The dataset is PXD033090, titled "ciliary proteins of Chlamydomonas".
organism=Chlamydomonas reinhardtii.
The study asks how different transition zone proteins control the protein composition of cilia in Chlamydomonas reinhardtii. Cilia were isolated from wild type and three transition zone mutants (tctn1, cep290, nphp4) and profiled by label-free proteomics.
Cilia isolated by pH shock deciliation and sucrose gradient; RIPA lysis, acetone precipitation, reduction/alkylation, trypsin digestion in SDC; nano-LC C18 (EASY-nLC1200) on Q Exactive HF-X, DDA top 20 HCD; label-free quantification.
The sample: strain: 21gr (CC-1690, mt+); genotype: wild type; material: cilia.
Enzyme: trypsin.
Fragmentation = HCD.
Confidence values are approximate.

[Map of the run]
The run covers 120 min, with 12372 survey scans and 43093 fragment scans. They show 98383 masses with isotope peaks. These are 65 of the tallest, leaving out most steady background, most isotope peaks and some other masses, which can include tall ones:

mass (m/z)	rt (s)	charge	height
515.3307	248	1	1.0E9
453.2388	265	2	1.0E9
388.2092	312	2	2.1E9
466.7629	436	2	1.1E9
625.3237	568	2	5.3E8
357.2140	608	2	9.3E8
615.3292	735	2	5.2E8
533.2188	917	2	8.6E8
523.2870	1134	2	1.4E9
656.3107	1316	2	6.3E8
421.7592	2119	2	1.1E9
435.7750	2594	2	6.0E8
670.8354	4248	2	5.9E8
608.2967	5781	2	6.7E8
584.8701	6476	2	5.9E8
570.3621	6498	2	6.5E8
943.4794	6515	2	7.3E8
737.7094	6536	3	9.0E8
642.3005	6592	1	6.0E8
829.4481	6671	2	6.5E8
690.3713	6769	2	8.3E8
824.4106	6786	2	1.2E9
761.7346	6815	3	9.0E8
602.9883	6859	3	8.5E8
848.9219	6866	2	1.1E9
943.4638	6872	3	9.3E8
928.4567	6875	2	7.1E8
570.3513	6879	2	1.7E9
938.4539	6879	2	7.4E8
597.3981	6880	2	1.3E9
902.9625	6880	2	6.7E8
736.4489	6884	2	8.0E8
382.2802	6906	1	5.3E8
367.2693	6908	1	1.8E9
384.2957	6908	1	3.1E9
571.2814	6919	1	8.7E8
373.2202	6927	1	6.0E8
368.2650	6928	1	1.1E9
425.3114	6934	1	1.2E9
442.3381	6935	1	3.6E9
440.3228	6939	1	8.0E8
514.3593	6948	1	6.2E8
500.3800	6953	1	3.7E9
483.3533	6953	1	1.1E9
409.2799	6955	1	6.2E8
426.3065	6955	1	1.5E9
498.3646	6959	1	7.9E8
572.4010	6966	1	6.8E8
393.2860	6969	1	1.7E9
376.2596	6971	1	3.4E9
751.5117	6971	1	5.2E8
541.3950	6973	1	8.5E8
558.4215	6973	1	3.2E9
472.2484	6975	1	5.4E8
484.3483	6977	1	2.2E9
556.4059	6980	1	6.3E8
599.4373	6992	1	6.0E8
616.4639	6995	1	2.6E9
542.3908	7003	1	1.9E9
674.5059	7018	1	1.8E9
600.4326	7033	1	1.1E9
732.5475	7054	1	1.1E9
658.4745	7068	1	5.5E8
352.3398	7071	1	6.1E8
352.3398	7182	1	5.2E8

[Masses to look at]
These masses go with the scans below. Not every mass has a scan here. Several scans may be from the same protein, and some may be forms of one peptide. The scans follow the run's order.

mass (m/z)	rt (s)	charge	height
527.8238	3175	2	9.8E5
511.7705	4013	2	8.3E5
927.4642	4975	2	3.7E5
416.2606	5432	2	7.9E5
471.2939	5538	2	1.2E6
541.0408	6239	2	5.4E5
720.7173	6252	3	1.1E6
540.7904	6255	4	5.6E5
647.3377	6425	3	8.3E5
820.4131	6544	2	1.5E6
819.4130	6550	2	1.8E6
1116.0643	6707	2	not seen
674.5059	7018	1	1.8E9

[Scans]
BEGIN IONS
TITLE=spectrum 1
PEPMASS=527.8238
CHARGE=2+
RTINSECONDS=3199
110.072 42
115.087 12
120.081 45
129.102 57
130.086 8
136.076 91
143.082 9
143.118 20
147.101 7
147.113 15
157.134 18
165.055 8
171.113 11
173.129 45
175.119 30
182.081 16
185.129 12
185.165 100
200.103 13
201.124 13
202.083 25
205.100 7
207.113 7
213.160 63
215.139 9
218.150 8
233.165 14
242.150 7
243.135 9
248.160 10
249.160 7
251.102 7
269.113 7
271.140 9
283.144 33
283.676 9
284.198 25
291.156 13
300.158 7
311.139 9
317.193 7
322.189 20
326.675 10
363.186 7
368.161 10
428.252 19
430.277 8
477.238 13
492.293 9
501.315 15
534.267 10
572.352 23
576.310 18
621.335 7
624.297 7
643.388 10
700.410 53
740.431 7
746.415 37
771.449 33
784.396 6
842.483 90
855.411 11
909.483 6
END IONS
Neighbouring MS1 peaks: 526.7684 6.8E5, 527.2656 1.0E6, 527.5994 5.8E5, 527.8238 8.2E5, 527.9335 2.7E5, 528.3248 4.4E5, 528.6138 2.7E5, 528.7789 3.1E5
Possible peptides:
* LVAAGAAALAAR | near certain
From: Uncharacterized protein (CHLRE_04g217908v5, A0A2K3DTD6)
Explained peaks: {"175.12": "y1", "185.17": "a2", "200.10": "internal AAG", "213.16": "b2", "242.15": "internal VAA", "271.14": "internal AAGA", "284.20": "b3", "317.19": "y3", "430.28": "y4", "501.32": "y5", "572.35": "y6", "643.39": "y7", "700.41": "y8", "771.45": "y9", "842.48": "y10"}

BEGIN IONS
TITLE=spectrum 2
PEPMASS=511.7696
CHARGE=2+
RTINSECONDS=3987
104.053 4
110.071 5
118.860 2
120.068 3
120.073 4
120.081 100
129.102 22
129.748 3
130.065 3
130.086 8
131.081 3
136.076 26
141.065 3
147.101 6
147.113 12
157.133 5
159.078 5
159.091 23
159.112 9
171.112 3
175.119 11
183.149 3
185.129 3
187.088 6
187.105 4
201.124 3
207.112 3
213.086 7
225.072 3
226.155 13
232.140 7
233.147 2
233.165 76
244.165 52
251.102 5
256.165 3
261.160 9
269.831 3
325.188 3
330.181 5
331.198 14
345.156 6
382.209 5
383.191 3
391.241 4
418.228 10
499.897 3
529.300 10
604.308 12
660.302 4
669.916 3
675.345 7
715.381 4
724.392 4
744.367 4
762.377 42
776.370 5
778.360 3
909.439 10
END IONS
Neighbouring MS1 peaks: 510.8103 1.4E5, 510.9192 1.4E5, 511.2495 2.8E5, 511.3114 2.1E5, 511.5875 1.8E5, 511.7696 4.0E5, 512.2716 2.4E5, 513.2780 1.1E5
Possible peptides:
* LFSAWSSPK | near certain
From: Uncharacterized protein (CHLRE_04g217908v5, A0A2K3DTD6)
Explained peaks: {"120.08": "Imm-F", "129.10": "y1-H2O", "130.09": "y1-NH3", "131.08": "internal SA-CO", "141.07": "internal SA-H2O", "147.11": "y1", "159.08": "internal SA", "159.09": "Imm-W", "226.16": "y2-H2O", "233.17": "a2", "244.17": "y2", "261.16": "b2", "330.18": "b3-H2O", "331.20": "y3", "345.16": "internal SAW", "418.23": "y4", "604.31": "y5", "675.35": "y6", "744.37": "y7-H2O", "762.38": "y7", "909.44": "y8"}

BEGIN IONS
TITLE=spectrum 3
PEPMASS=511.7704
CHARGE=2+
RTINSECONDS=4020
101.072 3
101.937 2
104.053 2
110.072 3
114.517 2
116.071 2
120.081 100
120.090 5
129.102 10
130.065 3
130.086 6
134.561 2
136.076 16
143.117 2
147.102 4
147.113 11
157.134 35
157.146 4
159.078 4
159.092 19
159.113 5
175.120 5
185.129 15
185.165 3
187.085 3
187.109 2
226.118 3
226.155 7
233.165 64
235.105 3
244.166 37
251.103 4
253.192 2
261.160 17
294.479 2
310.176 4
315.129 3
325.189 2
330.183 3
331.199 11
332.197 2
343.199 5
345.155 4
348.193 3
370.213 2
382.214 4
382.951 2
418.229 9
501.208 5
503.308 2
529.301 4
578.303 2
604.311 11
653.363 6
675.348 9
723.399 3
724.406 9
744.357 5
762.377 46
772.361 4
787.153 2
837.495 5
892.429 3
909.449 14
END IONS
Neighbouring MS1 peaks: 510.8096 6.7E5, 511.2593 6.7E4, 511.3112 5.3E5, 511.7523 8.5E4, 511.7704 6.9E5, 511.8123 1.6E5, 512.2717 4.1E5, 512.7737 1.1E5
The same precursor as scan 2. Recurring here: that scan's y1, y2, y3, y4, y5, y6, y7 and y8.
Possible peptides:
* LFSAWSSPK | near certain
From: Uncharacterized protein (CHLRE_04g217908v5, A0A2K3DTD6)
Explained peaks: {"120.08": "Imm-F", "129.10": "y1-H2O", "130.09": "y1-NH3", "147.11": "y1", "159.08": "internal SA", "159.09": "Imm-W", "226.16": "y2-H2O", "233.17": "a2", "244.17": "y2", "261.16": "b2", "330.18": "b3-H2O", "331.20": "y3", "345.16": "internal SAW", "348.19": "b3", "418.23": "y4", "604.31": "y5", "675.35": "y6", "762.38": "y7", "892.43": "y8-NH3", "909.45": "y8"}

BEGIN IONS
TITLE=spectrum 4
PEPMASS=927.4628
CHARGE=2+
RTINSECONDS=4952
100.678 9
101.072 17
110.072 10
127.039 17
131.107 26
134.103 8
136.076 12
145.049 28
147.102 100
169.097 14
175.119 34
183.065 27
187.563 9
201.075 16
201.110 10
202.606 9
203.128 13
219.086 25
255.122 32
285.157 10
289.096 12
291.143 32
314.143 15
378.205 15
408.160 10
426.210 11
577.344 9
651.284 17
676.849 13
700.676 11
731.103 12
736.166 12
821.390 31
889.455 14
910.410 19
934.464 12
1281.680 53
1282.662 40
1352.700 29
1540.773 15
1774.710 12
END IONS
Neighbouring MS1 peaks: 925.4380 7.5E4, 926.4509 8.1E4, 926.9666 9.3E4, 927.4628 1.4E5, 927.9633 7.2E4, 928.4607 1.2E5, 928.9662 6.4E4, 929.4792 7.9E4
Possible peptides:
* NAQGMAPLHLAVC[Carbamidomethyl]TGSAR | very likely
From: Uncharacterized protein (CHLRE_04g217908v5, A0A2K3DTD6)
Explained peaks: {"101.07": "Imm-Q", "110.07": "Imm-H", "175.12": "y1", "314.14": "b3", "651.28": "y6", "676.85": "y13 2+", "821.39": "y8", "934.46": "y9", "1281.68": "y12", "1352.70": "y13", "1540.77": "y15"}

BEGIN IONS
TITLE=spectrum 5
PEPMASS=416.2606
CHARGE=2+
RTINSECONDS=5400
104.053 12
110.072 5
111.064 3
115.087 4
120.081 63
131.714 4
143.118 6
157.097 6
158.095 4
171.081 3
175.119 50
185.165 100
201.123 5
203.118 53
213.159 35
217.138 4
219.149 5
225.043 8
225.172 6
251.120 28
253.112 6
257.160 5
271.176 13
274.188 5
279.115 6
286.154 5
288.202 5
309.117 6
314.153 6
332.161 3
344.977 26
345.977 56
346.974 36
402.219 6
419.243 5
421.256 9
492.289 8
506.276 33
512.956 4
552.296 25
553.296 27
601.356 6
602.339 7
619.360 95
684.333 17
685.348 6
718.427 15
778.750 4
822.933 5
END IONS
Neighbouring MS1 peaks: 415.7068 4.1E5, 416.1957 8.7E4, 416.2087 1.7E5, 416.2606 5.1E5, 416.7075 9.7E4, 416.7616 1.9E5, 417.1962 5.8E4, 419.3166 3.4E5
Possible peptides:
* LVLSMLR | near certain
From: Uncharacterized protein (CHLRE_04g217908v5, A0A2K3DTD6)
Explained peaks: {"104.05": "Imm-M", "158.10": "y1-NH3", "175.12": "y1", "185.17": "a2", "201.12": "internal LS", "213.16": "b2", "271.18": "y2-NH3", "288.20": "y2", "402.22": "y3-NH3", "419.24": "y3", "506.28": "y4", "602.34": "y5-NH3", "619.36": "y5", "718.43": "y6"}

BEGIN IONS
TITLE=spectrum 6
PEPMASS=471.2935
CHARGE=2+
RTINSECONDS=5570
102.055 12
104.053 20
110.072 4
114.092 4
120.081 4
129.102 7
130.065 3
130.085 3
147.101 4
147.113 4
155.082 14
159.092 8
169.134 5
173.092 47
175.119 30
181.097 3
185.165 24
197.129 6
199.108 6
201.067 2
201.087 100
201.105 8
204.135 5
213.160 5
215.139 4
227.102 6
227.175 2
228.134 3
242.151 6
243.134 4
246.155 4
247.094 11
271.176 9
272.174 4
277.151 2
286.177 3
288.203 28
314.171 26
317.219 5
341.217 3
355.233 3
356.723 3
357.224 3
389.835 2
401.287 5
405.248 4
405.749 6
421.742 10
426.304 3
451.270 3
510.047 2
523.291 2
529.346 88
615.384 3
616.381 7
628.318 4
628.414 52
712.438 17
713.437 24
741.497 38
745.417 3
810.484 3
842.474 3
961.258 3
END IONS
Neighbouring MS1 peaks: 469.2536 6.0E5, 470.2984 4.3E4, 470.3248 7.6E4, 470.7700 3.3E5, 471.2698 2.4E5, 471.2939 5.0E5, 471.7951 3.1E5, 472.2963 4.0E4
Possible peptides:
* AELVGALLR | near certain
From: Uncharacterized protein (CHLRE_04g217908v5, A0A2K3DTD6)
Explained peaks: {"102.06": "Imm-E", "173.09": "a2", "175.12": "y1", "185.17": "internal LV-CO", "201.09": "b2", "213.16": "internal LV", "215.14": "internal EL-CO", "227.18": "internal LL", "228.13": "internal VGA", "242.15": "internal GAL", "243.13": "internal EL", "271.18": "y2-NH3", "286.18": "a3", "288.20": "y2", "314.17": "b3", "341.22": "internal LVGA", "355.23": "internal GALL", "401.29": "y3", "523.29": "b6-H2O", "529.35": "y5", "628.41": "y6", "741.50": "y7"}

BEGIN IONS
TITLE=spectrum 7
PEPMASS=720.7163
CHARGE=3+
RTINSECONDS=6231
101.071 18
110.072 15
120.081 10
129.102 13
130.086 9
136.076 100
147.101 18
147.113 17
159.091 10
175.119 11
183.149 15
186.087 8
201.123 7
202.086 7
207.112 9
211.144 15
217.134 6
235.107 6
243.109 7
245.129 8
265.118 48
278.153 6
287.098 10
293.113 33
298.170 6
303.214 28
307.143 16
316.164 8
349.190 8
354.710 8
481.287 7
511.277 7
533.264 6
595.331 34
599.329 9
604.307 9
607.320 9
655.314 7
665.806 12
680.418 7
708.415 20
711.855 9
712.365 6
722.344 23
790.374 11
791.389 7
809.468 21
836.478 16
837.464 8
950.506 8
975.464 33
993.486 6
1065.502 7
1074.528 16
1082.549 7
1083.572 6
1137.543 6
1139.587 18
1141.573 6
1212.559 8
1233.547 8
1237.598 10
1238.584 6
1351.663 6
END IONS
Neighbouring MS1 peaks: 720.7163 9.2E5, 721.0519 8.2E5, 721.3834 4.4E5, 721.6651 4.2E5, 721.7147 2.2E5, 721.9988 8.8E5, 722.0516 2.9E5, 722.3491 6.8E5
Possible peptides:
* RPNLNLQNAGGDTPLHLAMK | near certain
From: Uncharacterized protein (CHLRE_04g217908v5, A0A2K3DTD6)
Explained peaks: {"101.07": "Imm-Q", "110.07": "Imm-H", "129.10": "y1-H2O", "130.09": "y1-NH3", "147.11": "y1", "186.09": "internal AGG", "243.11": "internal NAG", "278.15": "y2", "298.17": "b5 2+", "349.19": "y3", "354.71": "b6 2+", "481.29": "b4", "511.28": "b9 2+", "595.33": "b5", "599.33": "y5", "680.42": "a6", "708.42": "b6", "809.47": "y7", "836.48": "b7", "950.51": "b8", "1139.59": "y11", "1351.66": "b13"}

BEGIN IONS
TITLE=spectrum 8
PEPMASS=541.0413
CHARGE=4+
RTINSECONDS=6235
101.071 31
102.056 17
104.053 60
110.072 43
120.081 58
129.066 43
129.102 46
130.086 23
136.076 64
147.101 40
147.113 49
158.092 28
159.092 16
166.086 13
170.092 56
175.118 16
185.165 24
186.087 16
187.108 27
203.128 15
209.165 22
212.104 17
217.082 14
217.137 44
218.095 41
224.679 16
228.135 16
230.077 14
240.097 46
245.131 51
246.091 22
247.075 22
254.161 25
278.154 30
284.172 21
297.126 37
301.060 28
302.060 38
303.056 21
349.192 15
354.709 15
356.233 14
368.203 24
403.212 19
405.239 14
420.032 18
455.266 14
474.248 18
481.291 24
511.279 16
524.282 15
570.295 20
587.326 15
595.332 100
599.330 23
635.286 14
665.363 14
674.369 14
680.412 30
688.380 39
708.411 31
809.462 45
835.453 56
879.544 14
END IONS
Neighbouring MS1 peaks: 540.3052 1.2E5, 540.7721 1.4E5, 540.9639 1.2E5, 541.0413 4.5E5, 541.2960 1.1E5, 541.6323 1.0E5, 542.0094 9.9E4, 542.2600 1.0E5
Possible peptides:
* RPNLNLQNAGGDTPLHLAMK as its M+1 isotope | near certain
From: Uncharacterized protein (CHLRE_04g217908v5, A0A2K3DTD6)
Explained peaks: {"101.07": "Imm-Q", "104.05": "Imm-M", "110.07": "Imm-H", "129.10": "y1-H2O", "130.09": "y1-NH3", "147.11": "y1", "186.09": "internal AGG", "230.08": "internal GGD", "254.16": "b2", "278.15": "y2", "349.19": "y3", "354.71": "b6 2+", "368.20": "b3", "405.24": "y7 2+", "481.29": "b4", "511.28": "b9 2+", "570.30": "y11 2+", "595.33": "b5", "599.33": "y5", "708.41": "b6", "809.46": "y7"}

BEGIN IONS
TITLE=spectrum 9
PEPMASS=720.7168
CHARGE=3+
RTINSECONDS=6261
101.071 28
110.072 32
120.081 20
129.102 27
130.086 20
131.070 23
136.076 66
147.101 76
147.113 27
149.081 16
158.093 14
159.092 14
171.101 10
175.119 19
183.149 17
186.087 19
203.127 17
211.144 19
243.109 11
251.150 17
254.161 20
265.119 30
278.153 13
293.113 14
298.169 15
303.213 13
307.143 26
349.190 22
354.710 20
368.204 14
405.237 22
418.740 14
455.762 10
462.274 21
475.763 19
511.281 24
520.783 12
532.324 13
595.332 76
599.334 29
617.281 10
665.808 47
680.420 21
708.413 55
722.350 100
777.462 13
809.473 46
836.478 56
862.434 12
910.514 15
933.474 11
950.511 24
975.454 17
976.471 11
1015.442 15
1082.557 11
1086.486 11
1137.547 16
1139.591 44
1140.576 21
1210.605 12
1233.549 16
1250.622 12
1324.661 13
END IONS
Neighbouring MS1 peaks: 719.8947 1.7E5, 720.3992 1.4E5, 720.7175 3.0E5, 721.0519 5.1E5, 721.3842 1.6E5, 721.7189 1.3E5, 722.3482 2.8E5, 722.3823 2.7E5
Same precursor as scan 7. Shared peaks include scan 7's b8, b9 2+, y1, y2, y3, y5, y7 and y11.
Possible peptides:
* RPNLNLQNAGGDTPLHLAMK | near certain
From: Uncharacterized protein (CHLRE_04g217908v5, A0A2K3DTD6)
Explained peaks: {"101.07": "Imm-Q", "110.07": "Imm-H", "129.10": "y1-H2O", "130.09": "y1-NH3", "147.11": "y1", "158.09": "internal NA-CO", "183.15": "internal PL-CO", "186.09": "internal NA", "211.14": "internal PL", "243.11": "internal QN", "251.15": "internal LH", "254.16": "b2", "278.15": "y2", "298.17": "b5 2+", "349.19": "y3", "354.71": "b6 2+", "368.20": "b3", "405.24": "y7 2+", "418.74": "b7 2+", "455.76": "y8 2+", "462.27": "y4", "475.76": "b8 2+", "511.28": "b9 2+", "532.32": "internal PLHLA", "595.33": "b5", "599.33": "y5", "680.42": "a6", "708.41": "b6", "809.47": "y7", "836.48": "b7", "910.51": "y8", "933.47": "b8-NH3", "950.51": "b8", "1082.56": "y10", "1139.59": "y11", "1210.61": "y12", "1250.62": "b12", "1324.66": "y13"}

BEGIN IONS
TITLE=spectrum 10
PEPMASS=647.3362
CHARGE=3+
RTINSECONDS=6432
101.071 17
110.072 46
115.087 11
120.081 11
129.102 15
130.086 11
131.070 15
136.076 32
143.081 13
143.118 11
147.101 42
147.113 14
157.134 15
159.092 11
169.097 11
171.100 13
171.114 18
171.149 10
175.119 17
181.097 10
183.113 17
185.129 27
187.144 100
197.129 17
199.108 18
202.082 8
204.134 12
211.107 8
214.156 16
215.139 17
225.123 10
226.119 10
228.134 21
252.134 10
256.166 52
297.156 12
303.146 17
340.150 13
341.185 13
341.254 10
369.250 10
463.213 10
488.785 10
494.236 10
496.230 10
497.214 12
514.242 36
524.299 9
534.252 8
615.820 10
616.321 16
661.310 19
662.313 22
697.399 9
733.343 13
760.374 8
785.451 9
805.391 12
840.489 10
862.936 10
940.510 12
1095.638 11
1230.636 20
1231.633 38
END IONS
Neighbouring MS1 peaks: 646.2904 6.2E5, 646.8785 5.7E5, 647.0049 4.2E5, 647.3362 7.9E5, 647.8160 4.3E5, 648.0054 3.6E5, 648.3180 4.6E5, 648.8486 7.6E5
Possible peptides:
* QLDAVTAN[Deamidated]GNAALHMATLK | long shot
* Q[Deamidated]LDAVTANGNAALHMATLK | long shot
* DM[Oxidation]MYRLVNVLRSGGGAGK | long shot
From: Uncharacterized protein (CHLRE_04g217908v5, A0A2K3DTD6), if the peptide is right
Explained peaks (best match): {"101.07": "a1", "110.07": "Imm-H", "129.10": "y1-H2O", "130.09": "y1-NH3", "147.11": "y1", "214.16": "a2", "225.12": "b2-NH3", "340.15": "b3-NH3"}

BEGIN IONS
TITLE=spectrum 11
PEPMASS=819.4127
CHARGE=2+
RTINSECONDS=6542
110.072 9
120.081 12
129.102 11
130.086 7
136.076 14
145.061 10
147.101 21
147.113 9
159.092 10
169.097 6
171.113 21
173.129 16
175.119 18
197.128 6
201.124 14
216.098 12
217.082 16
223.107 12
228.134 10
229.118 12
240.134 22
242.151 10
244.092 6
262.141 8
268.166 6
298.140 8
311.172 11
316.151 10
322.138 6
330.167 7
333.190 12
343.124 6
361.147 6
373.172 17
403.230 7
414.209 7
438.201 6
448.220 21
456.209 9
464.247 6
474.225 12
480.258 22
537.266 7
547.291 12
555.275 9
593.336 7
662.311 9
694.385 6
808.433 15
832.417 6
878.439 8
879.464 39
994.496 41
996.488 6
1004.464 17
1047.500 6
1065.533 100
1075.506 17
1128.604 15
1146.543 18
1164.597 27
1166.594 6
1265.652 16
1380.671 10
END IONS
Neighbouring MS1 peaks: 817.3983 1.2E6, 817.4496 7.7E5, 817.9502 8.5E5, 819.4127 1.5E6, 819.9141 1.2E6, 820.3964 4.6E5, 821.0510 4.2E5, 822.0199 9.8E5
Possible peptides:
* GSLDTVADANTIFASR | near certain
From: Uncharacterized protein (CHLRE_04g217908v5, A0A2K3DTD6)
Explained peaks: {"120.08": "Imm-F", "145.06": "b2", "173.13": "internal SL-CO", "175.12": "y1", "201.12": "internal SL", "216.10": "internal NT", "217.08": "internal DT", "229.12": "internal LD", "240.13": "b3-H2O", "298.14": "internal SLD-H2O", "316.15": "internal SLD", "330.17": "internal LDT", "333.19": "y3", "373.17": "b4", "456.21": "b5-H2O", "474.23": "b5", "480.26": "y4", "555.28": "b6-H2O", "593.34": "y5", "694.39": "y6", "808.43": "y7", "879.46": "y8", "994.50": "y9", "1065.53": "y10", "1164.60": "y11", "1265.65": "y12", "1380.67": "y13"}
Looks chimeric with: LGASYAAGDAVDVWDK, charge 2, m/z 819.39; its peaks: y1 147.11, b2 171.11, b3 242.15, y2 262.14, y3 448.22, y4 547.29, y5 662.31, y7 832.42, y9 1004.46, y10 1075.51, y11 1146.54

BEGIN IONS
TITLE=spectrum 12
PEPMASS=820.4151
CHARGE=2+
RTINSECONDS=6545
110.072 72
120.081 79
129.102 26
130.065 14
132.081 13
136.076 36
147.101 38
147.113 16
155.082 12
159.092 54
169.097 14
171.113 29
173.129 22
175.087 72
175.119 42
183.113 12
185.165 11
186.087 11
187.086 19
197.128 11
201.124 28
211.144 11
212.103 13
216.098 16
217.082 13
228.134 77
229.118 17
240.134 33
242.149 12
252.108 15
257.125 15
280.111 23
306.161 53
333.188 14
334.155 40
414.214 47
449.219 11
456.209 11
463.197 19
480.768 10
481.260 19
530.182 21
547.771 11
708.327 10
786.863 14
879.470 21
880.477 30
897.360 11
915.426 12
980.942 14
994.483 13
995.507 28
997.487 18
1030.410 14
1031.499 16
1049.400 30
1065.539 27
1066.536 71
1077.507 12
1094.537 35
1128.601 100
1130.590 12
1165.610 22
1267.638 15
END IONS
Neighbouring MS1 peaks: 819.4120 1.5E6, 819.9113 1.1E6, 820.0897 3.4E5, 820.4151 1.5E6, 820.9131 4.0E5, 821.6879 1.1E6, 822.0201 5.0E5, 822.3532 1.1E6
Possible peptides:
* GSLDTVADANTIFASR as its M+2 isotope | likely
From: Uncharacterized protein (CHLRE_04g217908v5, A0A2K3DTD6), if the peptide is right
Explained peaks: {"120.08": "Imm-F", "175.12": "y1", "240.13": "b3-H2O", "333.19": "y3", "456.21": "b5-H2O", "879.47": "y8", "880.48": "y8 isotope", "1065.54": "y10", "1066.54": "y10 isotope"}

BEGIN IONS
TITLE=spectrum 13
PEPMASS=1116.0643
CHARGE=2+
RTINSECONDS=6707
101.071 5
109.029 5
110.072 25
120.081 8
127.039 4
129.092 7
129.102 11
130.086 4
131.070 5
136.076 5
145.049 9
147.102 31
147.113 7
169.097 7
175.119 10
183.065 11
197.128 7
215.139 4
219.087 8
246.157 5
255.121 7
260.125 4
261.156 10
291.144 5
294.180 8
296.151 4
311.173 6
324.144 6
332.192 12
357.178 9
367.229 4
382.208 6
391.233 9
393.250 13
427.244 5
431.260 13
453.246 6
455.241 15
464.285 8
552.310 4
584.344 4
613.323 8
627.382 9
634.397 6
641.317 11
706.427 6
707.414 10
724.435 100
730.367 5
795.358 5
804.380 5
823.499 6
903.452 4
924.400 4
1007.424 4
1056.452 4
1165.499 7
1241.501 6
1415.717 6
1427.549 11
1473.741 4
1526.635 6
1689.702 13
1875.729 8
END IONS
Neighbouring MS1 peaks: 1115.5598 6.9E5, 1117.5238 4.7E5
Possible peptides:
* GLLGAGC[Carbamidomethyl]QGYDVESVPPVVANK as its M+1 isotope | very likely
From: Uncharacterized protein (CHLRE_04g217908v5, A0A2K3DTD6)
Explained peaks: {"101.07": "Imm-Q", "129.10": "y1-H2O", "130.09": "y1-NH3", "136.08": "Imm-Y", "147.11": "y1", "261.16": "y2", "294.18": "internal VPP", "332.19": "y3", "393.25": "internal VPPV", "431.26": "y4", "464.29": "internal PPVVA", "627.38": "y6", "707.41": "y7-NH3", "724.44": "y7", "823.50": "y8"}

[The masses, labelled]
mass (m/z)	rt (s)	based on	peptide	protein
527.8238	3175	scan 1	LVAAGAAALAAR	Uncharacterized protein (A0A2K3DTD6)
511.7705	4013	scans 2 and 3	LFSAWSSPK	Uncharacterized protein (A0A2K3DTD6)
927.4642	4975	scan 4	NAQGMAPLHLAVC[Carbamidomethyl]TGSAR	Uncharacterized protein (A0A2K3DTD6)
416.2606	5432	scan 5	LVLSMLR	Uncharacterized protein (A0A2K3DTD6)
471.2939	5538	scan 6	AELVGALLR	Uncharacterized protein (A0A2K3DTD6)
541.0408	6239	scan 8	RPNLNLQNAGGDTPLHLAMK as its M+1 isotope	Uncharacterized protein (A0A2K3DTD6)
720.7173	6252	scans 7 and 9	RPNLNLQNAGGDTPLHLAMK	Uncharacterized protein (A0A2K3DTD6)
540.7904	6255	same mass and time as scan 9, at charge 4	RPNLNLQNAGGDTPLHLAMK	Uncharacterized protein (A0A2K3DTD6)
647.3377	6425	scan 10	QLDAVTAN[Deamidated]GNAALHMATLK (only a guess)	Uncharacterized protein (A0A2K3DTD6), if the peptide is right
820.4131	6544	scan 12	GSLDTVADANTIFASR as its M+2 isotope (uncertain)	Uncharacterized protein (A0A2K3DTD6), if the peptide is right
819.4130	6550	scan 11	GSLDTVADANTIFASR	Uncharacterized protein (A0A2K3DTD6)
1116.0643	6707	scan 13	GLLGAGC[Carbamidomethyl]QGYDVESVPPVVANK as its M+1 isotope	Uncharacterized protein (A0A2K3DTD6)
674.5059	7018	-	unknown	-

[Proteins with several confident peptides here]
- Scans 1, 2, 3, 4, 5, 6, 7, 8, 9, 11 and 13: 8 peptides of Uncharacterized protein (CHLRE_04g217908v5, A0A2K3DTD6). These scans cover residues 2097-2108, 2113-2132, 2143-2149, 2193-2210, 2321-2329, 2441-2456, 2459-2467 and 2562-2583 of its 2782 residues. Scans 10 and 12 may belong here too.